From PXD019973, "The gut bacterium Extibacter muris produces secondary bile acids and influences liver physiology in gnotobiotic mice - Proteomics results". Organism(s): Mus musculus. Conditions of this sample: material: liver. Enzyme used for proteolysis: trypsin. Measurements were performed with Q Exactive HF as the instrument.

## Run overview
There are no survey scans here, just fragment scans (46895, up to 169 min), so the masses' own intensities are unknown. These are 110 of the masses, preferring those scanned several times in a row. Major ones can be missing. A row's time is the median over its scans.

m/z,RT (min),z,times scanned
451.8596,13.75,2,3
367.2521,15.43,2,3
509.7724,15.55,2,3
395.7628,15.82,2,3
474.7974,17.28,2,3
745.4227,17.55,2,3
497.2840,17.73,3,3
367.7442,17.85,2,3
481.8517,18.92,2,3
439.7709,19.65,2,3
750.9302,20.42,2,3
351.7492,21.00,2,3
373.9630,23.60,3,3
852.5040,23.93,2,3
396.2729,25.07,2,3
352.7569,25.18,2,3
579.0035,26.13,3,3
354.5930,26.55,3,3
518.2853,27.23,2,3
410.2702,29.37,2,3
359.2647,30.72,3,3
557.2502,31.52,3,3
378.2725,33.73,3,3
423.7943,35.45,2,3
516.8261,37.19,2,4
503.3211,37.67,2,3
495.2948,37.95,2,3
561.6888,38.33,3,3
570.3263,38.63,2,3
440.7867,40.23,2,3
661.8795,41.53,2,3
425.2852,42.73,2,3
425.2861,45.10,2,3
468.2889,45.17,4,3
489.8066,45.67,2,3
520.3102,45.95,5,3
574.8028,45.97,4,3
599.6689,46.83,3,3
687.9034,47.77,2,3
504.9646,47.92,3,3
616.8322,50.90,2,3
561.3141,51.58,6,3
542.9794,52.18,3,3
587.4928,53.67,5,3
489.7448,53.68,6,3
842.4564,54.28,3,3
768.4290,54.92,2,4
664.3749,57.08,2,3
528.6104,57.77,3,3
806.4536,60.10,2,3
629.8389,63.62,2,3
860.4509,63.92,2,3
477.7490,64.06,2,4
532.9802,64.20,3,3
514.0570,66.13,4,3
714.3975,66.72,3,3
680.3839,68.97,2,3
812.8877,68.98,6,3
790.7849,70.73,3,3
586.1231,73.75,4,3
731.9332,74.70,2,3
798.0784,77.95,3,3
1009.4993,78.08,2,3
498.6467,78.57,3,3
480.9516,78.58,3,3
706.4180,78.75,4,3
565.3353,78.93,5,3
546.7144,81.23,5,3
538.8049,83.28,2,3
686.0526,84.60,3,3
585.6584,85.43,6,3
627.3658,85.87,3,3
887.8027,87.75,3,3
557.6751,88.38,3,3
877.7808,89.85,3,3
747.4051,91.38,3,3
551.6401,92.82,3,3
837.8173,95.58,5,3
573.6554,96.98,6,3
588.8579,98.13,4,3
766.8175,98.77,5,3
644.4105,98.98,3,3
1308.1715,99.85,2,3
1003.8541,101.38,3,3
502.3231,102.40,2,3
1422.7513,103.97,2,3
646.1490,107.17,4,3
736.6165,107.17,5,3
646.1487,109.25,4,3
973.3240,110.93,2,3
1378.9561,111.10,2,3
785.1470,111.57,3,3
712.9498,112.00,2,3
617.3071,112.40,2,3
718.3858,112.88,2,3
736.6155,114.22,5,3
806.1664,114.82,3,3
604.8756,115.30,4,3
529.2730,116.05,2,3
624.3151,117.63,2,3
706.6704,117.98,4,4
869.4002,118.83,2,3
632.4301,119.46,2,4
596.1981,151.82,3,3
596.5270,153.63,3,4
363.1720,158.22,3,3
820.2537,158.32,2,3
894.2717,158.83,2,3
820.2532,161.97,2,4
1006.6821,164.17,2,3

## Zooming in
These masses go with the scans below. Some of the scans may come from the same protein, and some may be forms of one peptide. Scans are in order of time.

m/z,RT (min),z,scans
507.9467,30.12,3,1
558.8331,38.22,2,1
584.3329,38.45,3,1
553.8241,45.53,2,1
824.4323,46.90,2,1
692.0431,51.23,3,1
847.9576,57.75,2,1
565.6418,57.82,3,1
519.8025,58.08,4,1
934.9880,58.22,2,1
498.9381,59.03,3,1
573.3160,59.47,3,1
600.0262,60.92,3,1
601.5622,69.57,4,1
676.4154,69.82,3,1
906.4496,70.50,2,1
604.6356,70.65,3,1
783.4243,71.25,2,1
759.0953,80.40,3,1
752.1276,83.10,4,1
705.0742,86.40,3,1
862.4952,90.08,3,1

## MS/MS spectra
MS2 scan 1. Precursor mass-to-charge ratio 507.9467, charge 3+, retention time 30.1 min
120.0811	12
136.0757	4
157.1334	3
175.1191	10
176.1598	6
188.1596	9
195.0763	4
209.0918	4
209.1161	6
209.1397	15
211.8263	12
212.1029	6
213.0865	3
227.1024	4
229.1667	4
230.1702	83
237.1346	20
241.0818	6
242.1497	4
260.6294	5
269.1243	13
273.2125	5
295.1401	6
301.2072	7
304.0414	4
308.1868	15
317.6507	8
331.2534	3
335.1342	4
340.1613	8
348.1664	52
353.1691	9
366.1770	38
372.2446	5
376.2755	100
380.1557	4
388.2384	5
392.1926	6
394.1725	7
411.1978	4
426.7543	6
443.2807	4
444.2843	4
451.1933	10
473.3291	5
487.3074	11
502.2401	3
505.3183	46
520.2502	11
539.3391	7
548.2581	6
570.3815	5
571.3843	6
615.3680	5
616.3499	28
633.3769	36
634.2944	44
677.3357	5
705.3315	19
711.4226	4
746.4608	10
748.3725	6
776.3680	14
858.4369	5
Sequence: HVEPGNAAIQEK(tmt)
Confidence in the match: 0.99
Protein: Hydroxyacylglutathione hydrolase, mitochondrial (Hagh, Q99KB8)
Interpreted peaks:
mz,ion
376.2755,y1
230.1702,whole tag
348.1664,b3-H2O
505.3183,y2
634.2944,b6
366.1770,b3
633.3769,y3
616.3499,y3-NH3
237.1346,b2
705.3315,b7
209.1397,a2
308.1868,y3-H2O++
776.3680,b8
269.1243,int. PGN
520.2502,b5
487.3074,y2-H2O
746.4608,y4
353.1691,b7++
340.1613,int. PGNA
317.6507,b6++
748.3725,a8
615.3680,y3-H2O
260.6294,b5++
677.3357,a7
209.0918,int. EP-H2O
242.1497,int. IQ
227.1024,int. EP
411.1978,int. PGNAA
502.2401,b5-H2O

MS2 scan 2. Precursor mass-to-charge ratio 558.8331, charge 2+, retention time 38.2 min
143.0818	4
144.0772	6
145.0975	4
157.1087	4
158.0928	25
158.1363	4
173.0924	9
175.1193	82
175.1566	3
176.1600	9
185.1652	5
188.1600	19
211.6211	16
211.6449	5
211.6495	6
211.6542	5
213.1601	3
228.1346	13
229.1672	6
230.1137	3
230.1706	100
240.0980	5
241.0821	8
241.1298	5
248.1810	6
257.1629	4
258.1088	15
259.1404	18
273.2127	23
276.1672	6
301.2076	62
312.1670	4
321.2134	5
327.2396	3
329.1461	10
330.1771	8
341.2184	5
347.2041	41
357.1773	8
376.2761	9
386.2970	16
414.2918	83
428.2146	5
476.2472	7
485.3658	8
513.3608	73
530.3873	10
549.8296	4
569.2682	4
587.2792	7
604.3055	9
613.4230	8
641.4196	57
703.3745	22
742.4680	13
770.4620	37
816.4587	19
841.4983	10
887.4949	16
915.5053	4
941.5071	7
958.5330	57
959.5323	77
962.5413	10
Sequence: (tmt)-AIVQEATR
Confidence in the match: 0.99
Protein: Delta-1-pyrroline-5-carboxylate dehydrogenase, mitochondrial (Aldh4a1, Q8CHT0)
Interpreted peaks:
mz,ion
230.1706,whole tag
414.2918,b2
175.1193,y1
513.3608,b3
301.2076,b1
641.4196,b4
347.2041,y3
770.4620,b5
158.0928,y1-NH3
273.2127,a1
703.3745,y6
816.4587,y7
259.1404,y2-NH3
386.2970,a2
258.1088,int. QE
742.4680,a5
228.1346,int. VQ
329.1461,int. QEA
841.4983,b6
604.3055,y5
173.0924,int. AT
330.1771,y3-NH3
357.1773,int. VQE
613.4230,a4
485.3658,a3
476.2472,y4
587.2792,y5-NH3
276.1672,y2
240.0980,int. QE-H2O
185.1652,int. IV-CO
428.2146,int. VQEA
341.2184,int. IVQ
549.8296,prec-H2O++
145.0975,int. AT-CO
157.1087,y1-H2O
213.1601,int. IV
230.1137,y4-NH3++

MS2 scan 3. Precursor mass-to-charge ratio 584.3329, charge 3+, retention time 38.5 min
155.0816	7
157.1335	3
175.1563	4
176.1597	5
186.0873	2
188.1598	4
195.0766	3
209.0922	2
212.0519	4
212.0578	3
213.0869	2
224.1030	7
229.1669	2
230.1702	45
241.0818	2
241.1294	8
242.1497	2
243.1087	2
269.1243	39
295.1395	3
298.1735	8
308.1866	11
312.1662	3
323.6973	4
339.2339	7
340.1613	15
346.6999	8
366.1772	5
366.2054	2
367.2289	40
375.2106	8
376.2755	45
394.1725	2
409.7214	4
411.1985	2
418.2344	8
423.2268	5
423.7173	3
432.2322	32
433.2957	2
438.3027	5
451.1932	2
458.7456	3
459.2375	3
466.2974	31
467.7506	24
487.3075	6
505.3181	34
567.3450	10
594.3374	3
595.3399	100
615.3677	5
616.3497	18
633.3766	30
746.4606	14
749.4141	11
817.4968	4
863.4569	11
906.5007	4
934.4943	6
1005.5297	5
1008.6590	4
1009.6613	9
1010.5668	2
Compared with scan 1, the neutral mass is about 229.16 Da heavier. Recurring here: that scan's y1, y2, y3 and y4. Moved by the same mass, divided by the ion's charge: that scan's b2 to 466.2974, b3 to 595.3399, b5 to 749.4141, b5++ to 375.2106, b6 to 863.4569.
Sequence: (tmt)-HVEPGNAAIQEK(tmt)
Confidence in the match: 0.99
Protein: Hydroxyacylglutathione hydrolase, mitochondrial (Hagh, Q99KB8)
Interpreted peaks:
mz,ion
595.3399,b3
230.1702,whole tag
376.2755,y1
367.2289,b1
269.1243,int. PGN
505.3181,y2
432.2322,b6++
466.2974,b2
633.3766,y3
467.7506,b7++
616.3497,y3-NH3
340.1613,int. PGNA
746.4606,y4
863.4569,b6
749.4141,b5
308.1866,y3-H2O++
567.3450,a3
298.1735,b3++
375.2106,b5++
346.6999,b4++
339.2339,a1
155.0816,int. PG
934.4943,b7
487.3075,y2-H2O
615.3677,y3-H2O
438.3027,a2
423.2268,b6-H2O++
1005.5297,b8
906.5007,a7
817.4968,y5
459.2375,b7-NH3++
423.7173,b6-NH3++
458.7456,b7-H2O++
243.1087,int. GNA
366.2054,b5-H2O++
411.1985,int. PGNAA
186.0873,int. NA
242.1497,int. IQ

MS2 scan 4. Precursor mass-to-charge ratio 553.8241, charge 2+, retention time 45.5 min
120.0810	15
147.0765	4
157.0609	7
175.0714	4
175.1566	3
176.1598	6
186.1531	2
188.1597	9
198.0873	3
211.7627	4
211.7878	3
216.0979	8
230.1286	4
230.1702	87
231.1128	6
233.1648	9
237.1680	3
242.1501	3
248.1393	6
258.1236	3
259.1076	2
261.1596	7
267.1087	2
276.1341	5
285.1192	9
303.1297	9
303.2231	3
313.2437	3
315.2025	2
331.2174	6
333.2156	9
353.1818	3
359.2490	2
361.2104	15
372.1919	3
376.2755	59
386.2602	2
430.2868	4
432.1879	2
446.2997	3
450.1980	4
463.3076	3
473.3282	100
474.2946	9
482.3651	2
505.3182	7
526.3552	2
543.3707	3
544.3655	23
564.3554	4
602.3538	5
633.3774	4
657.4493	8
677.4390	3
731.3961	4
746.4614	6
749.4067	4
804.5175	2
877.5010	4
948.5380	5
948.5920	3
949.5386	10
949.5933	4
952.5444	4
Sequence: SSQFLAPK(tmt)
Confidence in the match: 0.99
Protein: START domain-containing protein 10 (Stard10, Q9JMD3)
Interpreted peaks:
mz,ion
473.3282,y2
230.1702,whole tag
376.2755,y1
544.3655,y3
120.0810,Imm-F
233.1648,int. FL-CO
285.1192,b3-H2O
303.1297,b3
216.0979,int. SQ
657.4493,y4
261.1596,int. FL
157.0609,b2-H2O
248.1393,int. QF-CO
276.1341,int. QF
450.1980,b4
175.0714,b2
147.0765,a2
198.0873,int. SQ-H2O
804.5175,y5
526.3552,y3-H2O
432.1879,b4-H2O
359.2490,y1-NH3

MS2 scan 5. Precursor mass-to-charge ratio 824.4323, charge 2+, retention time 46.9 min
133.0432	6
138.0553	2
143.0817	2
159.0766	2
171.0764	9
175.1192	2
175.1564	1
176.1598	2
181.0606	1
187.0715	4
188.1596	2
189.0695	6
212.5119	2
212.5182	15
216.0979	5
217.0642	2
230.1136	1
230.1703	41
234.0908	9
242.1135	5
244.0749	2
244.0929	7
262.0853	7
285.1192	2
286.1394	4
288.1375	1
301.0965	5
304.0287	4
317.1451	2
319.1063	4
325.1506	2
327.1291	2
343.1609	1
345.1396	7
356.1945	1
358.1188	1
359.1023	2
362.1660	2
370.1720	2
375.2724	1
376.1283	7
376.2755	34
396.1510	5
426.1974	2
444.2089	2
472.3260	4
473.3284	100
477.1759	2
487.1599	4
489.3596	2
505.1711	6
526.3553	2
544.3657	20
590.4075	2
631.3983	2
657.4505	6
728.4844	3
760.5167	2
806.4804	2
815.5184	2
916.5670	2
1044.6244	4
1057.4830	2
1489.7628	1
Sequence: no reliable match

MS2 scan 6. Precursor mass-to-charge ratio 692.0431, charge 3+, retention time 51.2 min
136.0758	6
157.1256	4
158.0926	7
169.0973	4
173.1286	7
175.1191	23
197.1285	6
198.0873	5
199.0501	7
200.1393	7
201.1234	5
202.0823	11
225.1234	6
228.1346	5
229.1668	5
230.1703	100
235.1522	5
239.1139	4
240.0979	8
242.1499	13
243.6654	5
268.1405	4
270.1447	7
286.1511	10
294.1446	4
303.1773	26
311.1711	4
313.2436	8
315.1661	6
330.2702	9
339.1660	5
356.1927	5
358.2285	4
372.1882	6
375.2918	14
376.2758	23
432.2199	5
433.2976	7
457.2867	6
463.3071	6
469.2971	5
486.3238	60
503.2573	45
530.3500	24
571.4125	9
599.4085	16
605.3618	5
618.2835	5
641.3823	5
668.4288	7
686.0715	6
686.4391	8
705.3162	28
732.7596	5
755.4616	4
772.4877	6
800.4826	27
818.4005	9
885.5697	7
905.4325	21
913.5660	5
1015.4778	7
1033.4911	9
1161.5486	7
Sequence: K(tmt)QISNLQQSISDAEQR
Confidence in the match: 0.90
Other contenders: (tmt)-KQISNLQQSISDAEQR (0.05)
Localization is not certain.
Protein: Keratin, type II cytoskeletal 1 (KRT1, P04264, Homo sapiens) (or a close relative), a common contaminant
Interpreted peaks for the leading candidate:
mz,ion
230.1703,whole tag
486.3238,b2
503.2573,y4
705.3162,y6
800.4826,b5
303.1773,y2
175.1191,y1
905.4325,y8
599.4085,b3
242.1499,int. QI
202.0823,int. SN
286.1511,y2-NH3
1033.4911,y9
571.4125,a3
330.2702,a1
818.4005,y7
686.4391,b4
200.1393,int. NL-CO
668.4288,b4-H2O
158.0926,y1-NH3
1161.5486,y10
885.5697,a6
1015.4778,y9-H2O
173.1286,int. IS-CO
315.1661,int. ISN
457.2867,b6++
772.4877,a5
235.1522,b2-NH3++
228.1346,int. NL
913.5660,b6
243.6654,b2++
469.2971,b2-NH3
618.2835,y5
432.2199,y3
356.1927,int. NLQ
201.1234,int. IS

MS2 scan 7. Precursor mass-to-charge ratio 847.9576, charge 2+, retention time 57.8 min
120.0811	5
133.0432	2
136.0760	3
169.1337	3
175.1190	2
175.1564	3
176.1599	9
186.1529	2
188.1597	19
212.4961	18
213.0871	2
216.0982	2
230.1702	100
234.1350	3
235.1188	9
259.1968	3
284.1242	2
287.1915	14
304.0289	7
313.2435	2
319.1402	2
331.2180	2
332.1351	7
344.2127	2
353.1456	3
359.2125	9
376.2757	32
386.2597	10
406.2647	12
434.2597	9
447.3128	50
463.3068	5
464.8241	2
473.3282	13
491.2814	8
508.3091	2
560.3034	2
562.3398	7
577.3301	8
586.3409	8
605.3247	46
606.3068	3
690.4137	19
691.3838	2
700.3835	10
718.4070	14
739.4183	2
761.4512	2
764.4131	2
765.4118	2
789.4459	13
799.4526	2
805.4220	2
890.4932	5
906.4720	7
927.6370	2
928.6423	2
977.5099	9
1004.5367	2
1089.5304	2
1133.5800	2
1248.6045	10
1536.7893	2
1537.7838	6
Sequence: (tmt)-GFGNIATNEDAK(tmt)
Confidence in the match: 0.99
Protein: Fibrinogen beta chain (Fgb, Q8K0E8)
Interpreted peaks:
mz,ion
230.1702,whole tag
447.3128,y2
605.3247,b4
376.2757,y1
690.4137,a5
287.1915,b1
718.4070,b5
789.4459,b6
406.2647,a2
1248.6045,b10
977.5099,y7
434.2597,b2
491.2814,b3
577.3301,a4
906.4720,y6
562.3398,y3
120.0811,Imm-F
890.4932,b7
259.1968,a1
691.3838,y4
1004.5367,b8
216.0982,int. TN
761.4512,a6
319.1402,int. FGN
1133.5800,b9
805.4220,y5

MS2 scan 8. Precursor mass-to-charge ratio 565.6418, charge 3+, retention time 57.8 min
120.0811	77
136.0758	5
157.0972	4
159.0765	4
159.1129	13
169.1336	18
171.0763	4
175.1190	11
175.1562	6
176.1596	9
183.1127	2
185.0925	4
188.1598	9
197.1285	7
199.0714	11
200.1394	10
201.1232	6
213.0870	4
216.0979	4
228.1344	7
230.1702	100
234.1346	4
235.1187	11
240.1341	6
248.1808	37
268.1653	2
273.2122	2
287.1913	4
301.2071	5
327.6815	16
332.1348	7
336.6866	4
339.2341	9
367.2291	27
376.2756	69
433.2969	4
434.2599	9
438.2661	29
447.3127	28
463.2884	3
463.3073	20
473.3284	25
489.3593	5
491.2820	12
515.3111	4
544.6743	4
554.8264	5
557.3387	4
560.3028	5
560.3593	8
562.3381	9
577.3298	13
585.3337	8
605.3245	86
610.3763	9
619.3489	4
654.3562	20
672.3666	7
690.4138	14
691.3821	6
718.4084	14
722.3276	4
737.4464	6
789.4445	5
Same neutral mass as scan 7, in a different charge state and at about the same time. The peaks in common include that scan's b3, b4, b5, b6, y1, y2, y3 and y4.
Sequence: (tmt)-GFGNIATNEDAK(tmt)
Confidence in the match: 0.99
Protein: Fibrinogen beta chain (Fgb, Q8K0E8)
Interpreted peaks:
mz,ion
230.1702,whole tag
605.3245,b4
120.0811,Imm-F
376.2756,y1
447.3127,y2
718.4084,b5
690.4138,a5
577.3298,a4
491.2820,b3
434.2599,b2
562.3381,y3
691.3821,y4
789.4445,b6
287.1913,b1
463.2884,a3

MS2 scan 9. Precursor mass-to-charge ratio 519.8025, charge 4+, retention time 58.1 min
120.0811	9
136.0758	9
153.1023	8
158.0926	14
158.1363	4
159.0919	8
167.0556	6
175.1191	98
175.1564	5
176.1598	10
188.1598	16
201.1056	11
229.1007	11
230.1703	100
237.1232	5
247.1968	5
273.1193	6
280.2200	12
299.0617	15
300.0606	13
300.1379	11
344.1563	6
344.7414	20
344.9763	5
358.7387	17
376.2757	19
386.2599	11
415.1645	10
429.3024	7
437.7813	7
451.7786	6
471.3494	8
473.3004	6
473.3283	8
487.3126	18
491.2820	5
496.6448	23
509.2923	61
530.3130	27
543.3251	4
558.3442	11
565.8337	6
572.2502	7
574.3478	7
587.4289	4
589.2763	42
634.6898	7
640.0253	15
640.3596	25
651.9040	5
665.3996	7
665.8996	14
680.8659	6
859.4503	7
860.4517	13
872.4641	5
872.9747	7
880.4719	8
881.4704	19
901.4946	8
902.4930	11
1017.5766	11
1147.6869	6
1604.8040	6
Sequence: (tmt)-K(tmt)EWDLK(tmt)PMADR
Confidence in the match: 0.99
Protein: Delta-1-pyrroline-5-carboxylate dehydrogenase, mitochondrial (Aldh4a1, Q8CHT0)
Interpreted peaks:
mz,ion
230.1703,whole tag
175.1191,y1
509.2923,b4++
589.2763,y5
530.3130,y7++
496.6448,b6+++
358.7387,b2++
158.0926,y1-NH3
1017.5766,b4
300.1379,int. PMA
415.1645,int. PMAD
159.0919,Imm-W
572.2502,y5-NH3
273.1193,y2-NH3
680.8659,y9++
344.1563,y3-NH3
565.8337,b5++
451.7786,b3++
587.4289,b1

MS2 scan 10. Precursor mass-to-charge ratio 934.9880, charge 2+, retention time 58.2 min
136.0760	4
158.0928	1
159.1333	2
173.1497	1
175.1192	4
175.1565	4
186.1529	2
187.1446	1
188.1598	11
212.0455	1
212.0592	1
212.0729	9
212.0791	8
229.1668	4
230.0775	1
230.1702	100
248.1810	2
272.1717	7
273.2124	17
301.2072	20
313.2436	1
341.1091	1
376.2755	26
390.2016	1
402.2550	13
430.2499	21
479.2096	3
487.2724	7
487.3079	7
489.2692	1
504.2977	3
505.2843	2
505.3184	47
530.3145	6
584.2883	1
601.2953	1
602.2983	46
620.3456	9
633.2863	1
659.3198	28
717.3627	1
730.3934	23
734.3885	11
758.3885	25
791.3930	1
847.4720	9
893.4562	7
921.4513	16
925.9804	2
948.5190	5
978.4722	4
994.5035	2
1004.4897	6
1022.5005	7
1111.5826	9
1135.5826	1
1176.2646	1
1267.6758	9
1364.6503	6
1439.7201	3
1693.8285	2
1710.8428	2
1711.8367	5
Sequence: (tmt)-AEGDGVYTLNDEK(tmt)
Confidence in the match: 0.99
Protein: Haptoglobin (Hp, Q61646)
Interpreted peaks:
mz,ion
230.1702,whole tag
505.3184,y2
602.2983,b4
659.3198,b5
376.2755,y1
758.3885,b6
730.3934,a6
430.2499,b2
301.2072,b1
273.2124,a1
921.4513,b7
402.2550,a2
734.3885,y4
620.3456,y3
1267.6758,y9
847.4720,y5
1111.5826,y7
487.2724,b3
487.3079,y2-H2O
1022.5005,b8
893.4562,a7
1004.4897,b8-H2O
1364.6503,b11
948.5190,y6
136.0760,Imm-Y
1439.7201,y11
994.5035,a8
925.9804,prec-H2O++
717.3627,y4-NH3
230.0775,int. ND
1135.5826,b9
584.2883,b4-H2O

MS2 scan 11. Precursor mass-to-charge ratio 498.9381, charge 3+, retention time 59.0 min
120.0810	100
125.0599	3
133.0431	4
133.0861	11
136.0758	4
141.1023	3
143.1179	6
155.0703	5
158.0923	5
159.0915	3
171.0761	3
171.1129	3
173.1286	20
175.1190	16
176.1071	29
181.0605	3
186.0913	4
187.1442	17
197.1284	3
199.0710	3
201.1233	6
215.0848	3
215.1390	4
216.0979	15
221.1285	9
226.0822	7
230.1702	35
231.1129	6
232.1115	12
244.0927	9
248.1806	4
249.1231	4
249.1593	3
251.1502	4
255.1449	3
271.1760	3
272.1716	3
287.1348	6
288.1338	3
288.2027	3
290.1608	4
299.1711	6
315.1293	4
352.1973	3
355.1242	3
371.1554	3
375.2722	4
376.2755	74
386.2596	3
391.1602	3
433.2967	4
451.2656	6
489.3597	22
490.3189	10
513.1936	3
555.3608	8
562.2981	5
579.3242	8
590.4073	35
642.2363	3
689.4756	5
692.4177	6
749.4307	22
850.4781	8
Sequence: TNAENEFVTIK(tmt)
Confidence in the match: 0.99
Protein: Keratin, type II cytoskeletal 1 (KRT1, P04264, Homo sapiens) (or a close relative), a common contaminant
Interpreted peaks:
mz,ion
120.0810,Imm-F
376.2755,y1
230.1702,whole tag
590.4073,y3
489.3597,y2
173.1286,int. VT-CO
187.1442,int. TI-CO
216.0979,b2
244.0927,int. EN
226.0822,int. EN-H2O
201.1233,int. VT
287.1348,b3
689.4756,y4
315.1293,int. NAE
215.1390,int. TI
642.2363,b6-NH3
197.1284,int. TI-H2O
391.1602,int. NEF
513.1936,b5-NH3
199.0710,b2-NH3

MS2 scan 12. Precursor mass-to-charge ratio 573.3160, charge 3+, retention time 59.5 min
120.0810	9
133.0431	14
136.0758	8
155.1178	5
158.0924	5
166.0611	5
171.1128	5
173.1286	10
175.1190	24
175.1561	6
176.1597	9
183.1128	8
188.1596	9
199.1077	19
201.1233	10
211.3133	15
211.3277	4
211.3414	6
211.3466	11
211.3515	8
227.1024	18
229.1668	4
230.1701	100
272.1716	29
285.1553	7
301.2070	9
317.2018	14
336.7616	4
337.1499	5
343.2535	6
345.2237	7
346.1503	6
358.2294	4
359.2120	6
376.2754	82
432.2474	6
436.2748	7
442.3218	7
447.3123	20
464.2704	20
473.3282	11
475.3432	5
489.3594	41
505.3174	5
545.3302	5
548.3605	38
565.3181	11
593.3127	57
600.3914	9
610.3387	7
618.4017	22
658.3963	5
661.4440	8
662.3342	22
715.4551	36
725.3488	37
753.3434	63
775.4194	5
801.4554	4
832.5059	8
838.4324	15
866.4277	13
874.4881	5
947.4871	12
Sequence: (tmt)-SFEC(cam)LHPEIK(tmt)
Confidence in the match: 0.99
Protein: Complement factor I (Cfi, Q61129)
Interpreted peaks:
mz,ion
230.1701,whole tag
376.2754,y1
753.3434,b4
593.3127,b3
489.3594,y2
725.3488,a4
715.4551,y4
618.4017,y3
464.2704,b2
838.4324,a5
133.0431,Imm-C(cam)
317.2018,b1
866.4277,b5
565.3181,a3
600.3914,y3-H2O
120.0810,Imm-F
436.2748,a2
358.2294,y4++

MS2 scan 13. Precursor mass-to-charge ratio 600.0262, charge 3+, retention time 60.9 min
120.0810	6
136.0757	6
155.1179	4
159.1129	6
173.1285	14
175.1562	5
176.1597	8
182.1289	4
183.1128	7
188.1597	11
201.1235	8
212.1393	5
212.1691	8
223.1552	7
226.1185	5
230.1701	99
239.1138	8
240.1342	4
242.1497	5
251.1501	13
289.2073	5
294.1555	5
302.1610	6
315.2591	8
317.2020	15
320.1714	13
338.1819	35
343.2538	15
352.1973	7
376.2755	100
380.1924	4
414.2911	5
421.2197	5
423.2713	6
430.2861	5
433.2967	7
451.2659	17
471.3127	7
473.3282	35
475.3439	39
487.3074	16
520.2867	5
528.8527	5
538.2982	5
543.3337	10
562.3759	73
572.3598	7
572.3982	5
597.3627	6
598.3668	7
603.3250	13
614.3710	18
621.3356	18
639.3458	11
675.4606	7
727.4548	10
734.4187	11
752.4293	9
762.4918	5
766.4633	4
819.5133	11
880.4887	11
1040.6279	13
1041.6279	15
Sequence: VTHLSTLQVGSLSVK(tmt)
Confidence in the match: 0.99
Protein: Hydroxyacylglutathione hydrolase, mitochondrial (Hagh, Q99KB8)
Interpreted peaks:
mz,ion
376.2755,y1
230.1701,whole tag
562.3759,y3
475.3439,y2
338.1819,b3
621.3356,b6-H2O
451.2659,b4
173.1285,a2
251.1501,int. HL
880.4887,b8
734.4187,b7-H2O
639.3458,b6
819.5133,y6
752.4293,b7
239.1138,int. TH
201.1235,b2
223.1552,int. HL-CO
675.4606,y4
183.1128,b2-H2O
352.1973,int. THL
423.2713,a4
538.2982,b5
762.4918,y5
520.2867,b5-H2O
242.1497,int. LQ

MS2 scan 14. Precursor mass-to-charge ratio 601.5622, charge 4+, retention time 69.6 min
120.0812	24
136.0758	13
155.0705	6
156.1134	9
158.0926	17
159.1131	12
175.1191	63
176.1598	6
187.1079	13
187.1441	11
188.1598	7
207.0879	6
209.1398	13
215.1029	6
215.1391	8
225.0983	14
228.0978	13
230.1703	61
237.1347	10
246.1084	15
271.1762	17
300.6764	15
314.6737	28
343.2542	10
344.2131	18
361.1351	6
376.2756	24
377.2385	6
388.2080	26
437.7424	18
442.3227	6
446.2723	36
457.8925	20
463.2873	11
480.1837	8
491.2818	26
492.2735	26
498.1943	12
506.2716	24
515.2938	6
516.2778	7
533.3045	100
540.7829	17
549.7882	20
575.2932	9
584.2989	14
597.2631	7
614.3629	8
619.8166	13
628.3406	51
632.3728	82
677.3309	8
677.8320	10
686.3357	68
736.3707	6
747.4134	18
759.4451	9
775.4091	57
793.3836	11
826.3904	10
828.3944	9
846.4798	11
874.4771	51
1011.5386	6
Sequence: (tmt)-NFHFVHSSADVDSVVSGTLR
Confidence in the match: 0.99
Protein: Delta-1-pyrroline-5-carboxylate dehydrogenase, mitochondrial (Aldh4a1, Q8CHT0)
Interpreted peaks:
mz,ion
533.3045,y5
632.3728,y6
686.3357,b10++
175.1191,y1
230.1703,whole tag
775.4091,b4
874.4771,b5
628.3406,b3
446.2723,y4
314.6737,b3++
388.2080,b4++
491.2818,b2
120.0812,Imm-F
506.2716,b6++
549.7882,b7++
457.8925,b10+++
747.4134,a4
437.7424,b5++
344.2131,b1
158.0926,y1-NH3
271.1762,y2-NH3
540.7829,b7-H2O++
246.1084,int. SSA
584.2989,b8-H2O++
225.0983,int. HS
209.1398,int. VH-CO
228.0978,int. SSA-H2O
187.1079,int. SV
619.8166,b9-H2O++
159.1131,int. SV-CO
187.1441,int. TL-CO
463.2873,a2
846.4798,a5
793.3836,b12++
677.8320,b10-H2O++ isotope
237.1347,int. VH
828.3944,b13-NH3++
677.3309,b10-H2O++
215.1391,int. TL
614.3629,y6-H2O
516.2778,y5-NH3
361.1351,int. SSAD
215.1029,int. DV
515.2938,y5-H2O
207.0879,int. HS-H2O
1011.5386,b6

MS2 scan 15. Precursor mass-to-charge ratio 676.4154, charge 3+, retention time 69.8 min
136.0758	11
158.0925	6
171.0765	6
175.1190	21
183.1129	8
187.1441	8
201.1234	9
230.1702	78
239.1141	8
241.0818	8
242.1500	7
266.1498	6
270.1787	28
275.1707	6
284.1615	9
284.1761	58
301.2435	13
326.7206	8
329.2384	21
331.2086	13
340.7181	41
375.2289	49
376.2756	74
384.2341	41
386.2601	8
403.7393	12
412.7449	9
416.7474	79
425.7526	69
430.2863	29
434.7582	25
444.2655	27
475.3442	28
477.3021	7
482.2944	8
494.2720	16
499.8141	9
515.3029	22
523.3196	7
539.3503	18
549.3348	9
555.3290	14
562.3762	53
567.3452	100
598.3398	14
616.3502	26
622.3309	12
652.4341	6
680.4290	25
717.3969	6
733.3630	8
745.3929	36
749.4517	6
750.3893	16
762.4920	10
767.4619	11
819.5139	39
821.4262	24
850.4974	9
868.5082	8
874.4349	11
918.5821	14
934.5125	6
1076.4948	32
Relative to scan 13, this peptide measures about 229.17 Da heavier. Recurring here: scan 13's y1, y2, y3, y5 and y6. Moved by the same mass: that scan's b2 to 430.2863, b3 to 567.3452, b4 to 680.4290, b5 to 767.4619, b6 to 868.5082.
Sequence: (tmt)-VTHLSTLQVGSLSVK(tmt)
Confidence in the match: 0.99
Protein: Hydroxyacylglutathione hydrolase, mitochondrial (Hagh, Q99KB8)
Interpreted peaks:
mz,ion
567.3452,b3
230.1702,whole tag
376.2756,y1
425.7526,b6-H2O++
284.1761,b3++
562.3762,y3
375.2289,b5-H2O++
384.2341,b5++
340.7181,b4++
819.5139,y6
430.2863,b2
475.3442,y2
434.7582,b6++
680.4290,b4
329.2384,b1
539.3503,a3
918.5821,y7
555.3290,b8++
301.2435,a1
767.4619,b5
762.4920,y5
201.1234,int. LS
549.3348,b3-H2O
850.4974,b6-H2O
183.1129,int. LS-H2O
868.5082,b6
239.1141,int. TH
482.2944,b7-H2O++
242.1500,int. LQ
275.1707,b3-H2O++
652.4341,a4
749.4517,b5-H2O

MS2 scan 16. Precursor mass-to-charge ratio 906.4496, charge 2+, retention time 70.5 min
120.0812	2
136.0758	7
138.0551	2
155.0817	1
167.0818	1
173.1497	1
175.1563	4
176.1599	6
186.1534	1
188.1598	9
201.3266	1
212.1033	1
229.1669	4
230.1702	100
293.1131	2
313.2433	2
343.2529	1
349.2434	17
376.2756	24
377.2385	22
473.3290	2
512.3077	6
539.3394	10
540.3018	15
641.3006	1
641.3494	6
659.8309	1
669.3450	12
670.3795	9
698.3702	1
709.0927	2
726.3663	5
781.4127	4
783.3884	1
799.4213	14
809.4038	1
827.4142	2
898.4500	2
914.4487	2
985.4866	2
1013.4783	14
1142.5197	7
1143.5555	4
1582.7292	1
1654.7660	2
Sequence: (tmt)-FYEGTADEMYK(tmt)
Confidence in the match: 0.99
Protein: Hydroxyacylglutathione hydrolase, mitochondrial (Hagh, Q99KB8)
Interpreted peaks:
mz,ion
230.1702,whole tag
376.2756,y1
377.2385,b1
349.2434,a1
540.3018,b2
1013.4783,b7
799.4213,y4
669.3450,b3
539.3394,y2
670.3795,y3
136.0758,Imm-Y
1142.5197,b8
512.3077,a2
641.3494,a3
726.3663,b4
1143.5555,y8
781.4127,y4-H2O
827.4142,b5
914.4487,y5
898.4500,b6
120.0812,Imm-F
293.1131,int. YE
985.4866,y6
698.3702,a4
809.4038,b5-H2O

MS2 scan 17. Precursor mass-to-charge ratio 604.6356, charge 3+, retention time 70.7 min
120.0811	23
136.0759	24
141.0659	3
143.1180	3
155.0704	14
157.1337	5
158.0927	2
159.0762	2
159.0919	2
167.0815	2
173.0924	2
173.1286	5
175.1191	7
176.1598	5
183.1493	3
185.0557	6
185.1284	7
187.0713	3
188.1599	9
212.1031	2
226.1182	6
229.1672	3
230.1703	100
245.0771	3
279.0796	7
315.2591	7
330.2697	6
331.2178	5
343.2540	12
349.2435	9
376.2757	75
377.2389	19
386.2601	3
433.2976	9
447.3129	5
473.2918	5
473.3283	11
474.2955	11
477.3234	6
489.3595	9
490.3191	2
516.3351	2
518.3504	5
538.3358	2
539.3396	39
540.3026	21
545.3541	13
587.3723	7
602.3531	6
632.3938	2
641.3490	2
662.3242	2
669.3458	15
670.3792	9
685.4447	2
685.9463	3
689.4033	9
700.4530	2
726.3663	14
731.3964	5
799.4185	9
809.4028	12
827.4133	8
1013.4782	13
The same neutral mass as scan 16, at another charge and at about the same time. Recurring here: scan 16's b3, b4, b5, b7, y1, y2, y3 and y4.
Sequence: (tmt)-FYEGTADEMYK(tmt)
Confidence in the match: 0.99
Protein: Hydroxyacylglutathione hydrolase, mitochondrial (Hagh, Q99KB8)
Interpreted peaks:
mz,ion
230.1703,whole tag
376.2757,y1
539.3396,y2
136.0759,Imm-Y
120.0811,Imm-F
540.3026,b2
377.2389,b1
669.3458,b3
726.3663,b4
1013.4782,b7
809.4028,b5-H2O
670.3792,y3
349.2435,a1
799.4185,y4
827.4133,b5
245.0771,int. DE
187.0713,int. EG
141.0659,int. GT-H2O
641.3490,a3
159.0762,int. GT
173.0924,int. TA

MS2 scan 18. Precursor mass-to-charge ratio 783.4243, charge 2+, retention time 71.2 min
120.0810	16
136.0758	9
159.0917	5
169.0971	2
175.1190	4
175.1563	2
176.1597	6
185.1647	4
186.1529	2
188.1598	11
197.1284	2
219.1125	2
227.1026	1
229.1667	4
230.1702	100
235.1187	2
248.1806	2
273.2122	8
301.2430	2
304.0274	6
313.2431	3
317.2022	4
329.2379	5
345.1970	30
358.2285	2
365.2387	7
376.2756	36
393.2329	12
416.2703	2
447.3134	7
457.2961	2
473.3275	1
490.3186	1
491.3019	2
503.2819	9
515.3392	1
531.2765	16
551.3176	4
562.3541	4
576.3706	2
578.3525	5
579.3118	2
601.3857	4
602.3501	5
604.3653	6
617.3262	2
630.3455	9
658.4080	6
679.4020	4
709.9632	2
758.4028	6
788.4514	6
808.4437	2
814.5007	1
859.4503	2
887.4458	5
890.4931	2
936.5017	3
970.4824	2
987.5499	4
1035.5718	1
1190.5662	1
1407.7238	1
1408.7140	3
Sequence: (tmt)-DWVQETMAK(tmt)
Confidence in the match: 0.99
Protein: Haptoglobin (Hp, Q61646)
Interpreted peaks:
mz,ion
230.1702,whole tag
376.2756,y1
345.1970,b1
531.2765,b2
503.2819,a2
630.3455,b3
447.3134,y2
758.4028,b4
602.3501,a3
887.4458,b5
159.0917,Imm-W
578.3525,y3
679.4020,y4
317.2022,a1
936.5017,y6
970.4824,b6-H2O
808.4437,y5
859.4503,a5
1035.5718,y7
1190.5662,b8

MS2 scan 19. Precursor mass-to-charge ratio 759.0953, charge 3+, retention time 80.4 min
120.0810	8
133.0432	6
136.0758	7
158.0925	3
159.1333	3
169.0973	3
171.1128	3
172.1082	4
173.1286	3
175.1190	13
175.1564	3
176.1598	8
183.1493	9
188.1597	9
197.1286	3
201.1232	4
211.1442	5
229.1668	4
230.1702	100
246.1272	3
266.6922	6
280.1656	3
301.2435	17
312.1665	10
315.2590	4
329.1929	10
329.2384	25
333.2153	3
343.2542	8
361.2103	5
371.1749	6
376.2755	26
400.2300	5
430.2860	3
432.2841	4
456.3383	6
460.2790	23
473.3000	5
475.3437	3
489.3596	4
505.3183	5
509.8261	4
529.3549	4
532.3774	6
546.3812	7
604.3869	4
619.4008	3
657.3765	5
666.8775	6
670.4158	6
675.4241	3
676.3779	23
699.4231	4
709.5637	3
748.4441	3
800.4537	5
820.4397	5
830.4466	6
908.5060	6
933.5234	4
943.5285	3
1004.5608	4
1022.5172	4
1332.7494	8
Sequence: (tmt)-VMPIC(cam)LPSK(tmt)DYIAPGR
Confidence in the match: 0.99
Protein: Haptoglobin (Hp, Q61646)
Interpreted peaks:
mz,ion
230.1702,whole tag
329.2384,b1
460.2790,b2
676.3779,y6
301.2435,a1
175.1190,y1
312.1665,y3-NH3
329.1929,y3
1332.7494,y10
136.0758,Imm-Y
666.8775,y10++
670.4158,b4
830.4466,b5
133.0432,Imm-C(cam)
371.1749,int. PIC(cam)
908.5060,y14++
800.4537,b10++
820.4397,int. PSK(tmt)DY
657.3765,int. PSK(tmt)D
400.2300,y4
933.5234,int. PSK(tmt)DYI
432.2841,a2
158.0925,y1-NH3
943.5285,b6

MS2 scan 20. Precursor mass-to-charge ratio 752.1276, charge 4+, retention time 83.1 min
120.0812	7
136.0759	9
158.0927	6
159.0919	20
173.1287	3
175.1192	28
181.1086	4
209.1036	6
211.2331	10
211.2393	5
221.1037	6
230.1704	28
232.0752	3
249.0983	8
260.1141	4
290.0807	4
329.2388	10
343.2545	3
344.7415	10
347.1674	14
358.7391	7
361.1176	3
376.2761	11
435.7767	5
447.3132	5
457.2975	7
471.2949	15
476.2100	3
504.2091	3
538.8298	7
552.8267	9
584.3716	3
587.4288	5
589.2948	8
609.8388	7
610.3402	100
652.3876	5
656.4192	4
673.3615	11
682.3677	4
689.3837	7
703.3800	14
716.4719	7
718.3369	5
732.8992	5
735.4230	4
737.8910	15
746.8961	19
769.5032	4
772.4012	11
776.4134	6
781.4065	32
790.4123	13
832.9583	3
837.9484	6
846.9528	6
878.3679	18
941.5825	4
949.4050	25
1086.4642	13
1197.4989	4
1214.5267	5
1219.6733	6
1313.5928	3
Sequence: (tmt)-K(tmt)EPGAYDWSSIVQHAC(cam)ELEGDR
Confidence in the match: 0.99
Protein: Indolethylamine N-methyltransferase (Inmt, P40936)
Interpreted peaks:
mz,ion
610.3402,b7++
781.4065,b10-H2O++
175.1192,y1
230.1704,whole tag
949.4050,y8
159.0919,Imm-W
746.8961,b9++
878.3679,y7
737.8910,b9-H2O++
471.2949,b5++
703.3800,b8++
347.1674,y3
1086.4642,y9
790.4123,b10++
136.0759,Imm-Y
552.8267,b6++
589.2948,y5
358.7391,b2++
716.4719,b2
158.0927,y1-NH3
837.9484,b11-H2O++
209.1036,int. HA
846.9528,b11++
1219.6733,b7
718.3369,y6
587.4288,b1
1214.5267,y10
435.7767,b4++
290.0807,int. C(cam)E
181.1086,int. HA-CO
1197.4989,y10-NH3
941.5825,b5
361.1176,int. AC(cam)E
1313.5928,y11
504.2091,int. PGAYD
232.0752,int. AC(cam)
476.2100,y4

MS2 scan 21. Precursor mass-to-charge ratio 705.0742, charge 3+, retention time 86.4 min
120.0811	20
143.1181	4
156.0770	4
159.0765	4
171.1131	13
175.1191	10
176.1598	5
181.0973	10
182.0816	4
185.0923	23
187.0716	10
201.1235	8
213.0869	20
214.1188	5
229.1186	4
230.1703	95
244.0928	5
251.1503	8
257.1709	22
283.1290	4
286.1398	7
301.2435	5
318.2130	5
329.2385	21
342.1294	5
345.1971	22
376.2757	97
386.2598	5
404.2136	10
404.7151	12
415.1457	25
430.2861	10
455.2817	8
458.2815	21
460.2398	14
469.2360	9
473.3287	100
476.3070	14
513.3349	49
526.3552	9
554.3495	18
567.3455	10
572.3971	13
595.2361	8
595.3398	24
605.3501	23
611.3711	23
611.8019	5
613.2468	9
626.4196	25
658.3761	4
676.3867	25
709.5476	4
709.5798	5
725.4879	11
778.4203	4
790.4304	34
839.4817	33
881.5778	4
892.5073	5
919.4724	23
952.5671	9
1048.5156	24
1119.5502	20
Sequence: (tmt)-VFEANEEALGVVLHK(tmt)
Confidence in the match: 0.99
Protein: Mitochondrial import inner membrane translocase subunit TIM44 (Timm44, O35857)
Interpreted peaks:
mz,ion
376.2757,y1
230.1703,whole tag
513.3349,y2
790.4304,b5
626.4196,y3
676.3867,b4
1048.5156,b7
605.3501,b3
919.4724,b6
257.1709,y2++
329.2385,b1
120.0811,Imm-F
1119.5502,b8
476.3070,b2
725.4879,y4
301.2435,a1
881.5778,y6
658.3761,b4-H2O

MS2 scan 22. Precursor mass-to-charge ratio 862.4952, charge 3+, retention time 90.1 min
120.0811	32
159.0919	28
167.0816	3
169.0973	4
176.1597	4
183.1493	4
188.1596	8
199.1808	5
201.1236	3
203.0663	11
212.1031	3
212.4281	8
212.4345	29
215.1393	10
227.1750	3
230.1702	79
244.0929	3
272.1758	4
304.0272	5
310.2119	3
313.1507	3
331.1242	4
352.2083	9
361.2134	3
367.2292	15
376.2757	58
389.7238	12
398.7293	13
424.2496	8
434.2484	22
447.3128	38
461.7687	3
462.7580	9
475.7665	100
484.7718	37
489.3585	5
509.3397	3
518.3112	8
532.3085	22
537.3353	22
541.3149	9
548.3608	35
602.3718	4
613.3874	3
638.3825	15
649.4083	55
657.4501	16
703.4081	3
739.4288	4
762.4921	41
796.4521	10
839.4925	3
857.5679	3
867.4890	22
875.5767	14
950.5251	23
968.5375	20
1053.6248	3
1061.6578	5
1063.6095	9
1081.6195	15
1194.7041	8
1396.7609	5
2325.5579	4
Sequence: (tmt)-HGLTTGATLISDQWLLTTAK(tmt)
Confidence in the match: 0.99
Protein: Haptoglobin (Hp, Q61646)
Interpreted peaks:
mz,ion
475.7665,b8-H2O++
230.1702,whole tag
376.2757,y1
649.4083,y4
762.4921,y5
447.3128,y2
484.7718,b8++
548.3608,y3
159.0919,Imm-W
950.5251,b8-H2O
537.3353,b3
434.2484,b7++
867.4890,b7
532.3085,b9-H2O++
968.5375,b8
367.2292,b1
1081.6195,b9
638.3825,b4
875.5767,y6
398.7293,b6++
389.7238,b6-H2O++
203.0663,int. SD
796.4521,b6
215.1393,int. LT
541.3149,b9++
1063.6095,b9-H2O
1194.7041,b10
424.2496,b2
1396.7609,b12
199.1808,int. LI-CO
1061.6578,y7
331.1242,int. SDQ
739.4288,b5
857.5679,y6-H2O
839.4925,a7
361.2134,b5-H2O++
201.1236,int. IS
244.0929,int. DQ
1053.6248,a9
509.3397,a3
227.1750,int. LI

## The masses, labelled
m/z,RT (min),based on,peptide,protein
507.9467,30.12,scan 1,HVEPGNAAIQEK(tmt),Hagh
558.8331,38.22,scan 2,(tmt)-AIVQEATR,Aldh4a1
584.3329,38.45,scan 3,(tmt)-HVEPGNAAIQEK(tmt),Hagh
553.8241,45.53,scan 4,SSQFLAPK(tmt),Stard10
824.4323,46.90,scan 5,not assigned,-
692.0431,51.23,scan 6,K(tmt)QISNLQQSISDAEQR (site uncertain),"KRT1 of Homo sapiens (or a close relative), a contaminant"
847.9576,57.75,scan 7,(tmt)-GFGNIATNEDAK(tmt),Fgb
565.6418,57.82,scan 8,(tmt)-GFGNIATNEDAK(tmt),Fgb
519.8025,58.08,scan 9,(tmt)-K(tmt)EWDLK(tmt)PMADR,Aldh4a1
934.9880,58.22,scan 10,(tmt)-AEGDGVYTLNDEK(tmt),Hp
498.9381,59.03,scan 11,TNAENEFVTIK(tmt),"KRT1 of Homo sapiens (or a close relative), a contaminant"
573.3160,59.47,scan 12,(tmt)-SFEC(cam)LHPEIK(tmt),Cfi
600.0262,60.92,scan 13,VTHLSTLQVGSLSVK(tmt),Hagh
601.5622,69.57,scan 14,(tmt)-NFHFVHSSADVDSVVSGTLR,Aldh4a1
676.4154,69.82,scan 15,(tmt)-VTHLSTLQVGSLSVK(tmt),Hagh
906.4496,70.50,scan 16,(tmt)-FYEGTADEMYK(tmt),Hagh
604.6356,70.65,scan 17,(tmt)-FYEGTADEMYK(tmt),Hagh
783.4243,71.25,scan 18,(tmt)-DWVQETMAK(tmt),Hp
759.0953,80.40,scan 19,(tmt)-VMPIC(cam)LPSK(tmt)DYIAPGR,Hp
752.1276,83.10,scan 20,(tmt)-K(tmt)EPGAYDWSSIVQHAC(cam)ELEGDR,Inmt
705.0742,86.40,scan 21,(tmt)-VFEANEEALGVVLHK(tmt),Timm44
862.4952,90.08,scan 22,(tmt)-HGLTTGATLISDQWLLTTAK(tmt),Hp

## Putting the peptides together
- Scans 1, 3, 13, 15, 16 and 17: 3 peptides of Hydroxyacylglutathione hydrolase, mitochondrial (Hagh, Q99KB8). These scans cover residues 138-152, 193-203 and 234-245 of its 309 residues.
- Scans 2, 9 and 14: 3 peptides of Delta-1-pyrroline-5-carboxylate dehydrogenase, mitochondrial (Aldh4a1, Q8CHT0). These scans cover residues 113-123, 318-337 and 487-494 of its 562 residues.
- Scans 6 and 11: 2 peptides of Keratin, type II cytoskeletal 1 (KRT1, P04264, Homo sapiens), a common contaminant. These scans cover residues 278-288 and 417-432 of its 644 residues.
- Scans 10, 18, 19 and 22: 4 peptides of Haptoglobin (Hp, Q61646). These scans cover residues 60-72, 124-143, 203-218 and 338-346 of its 347 residues.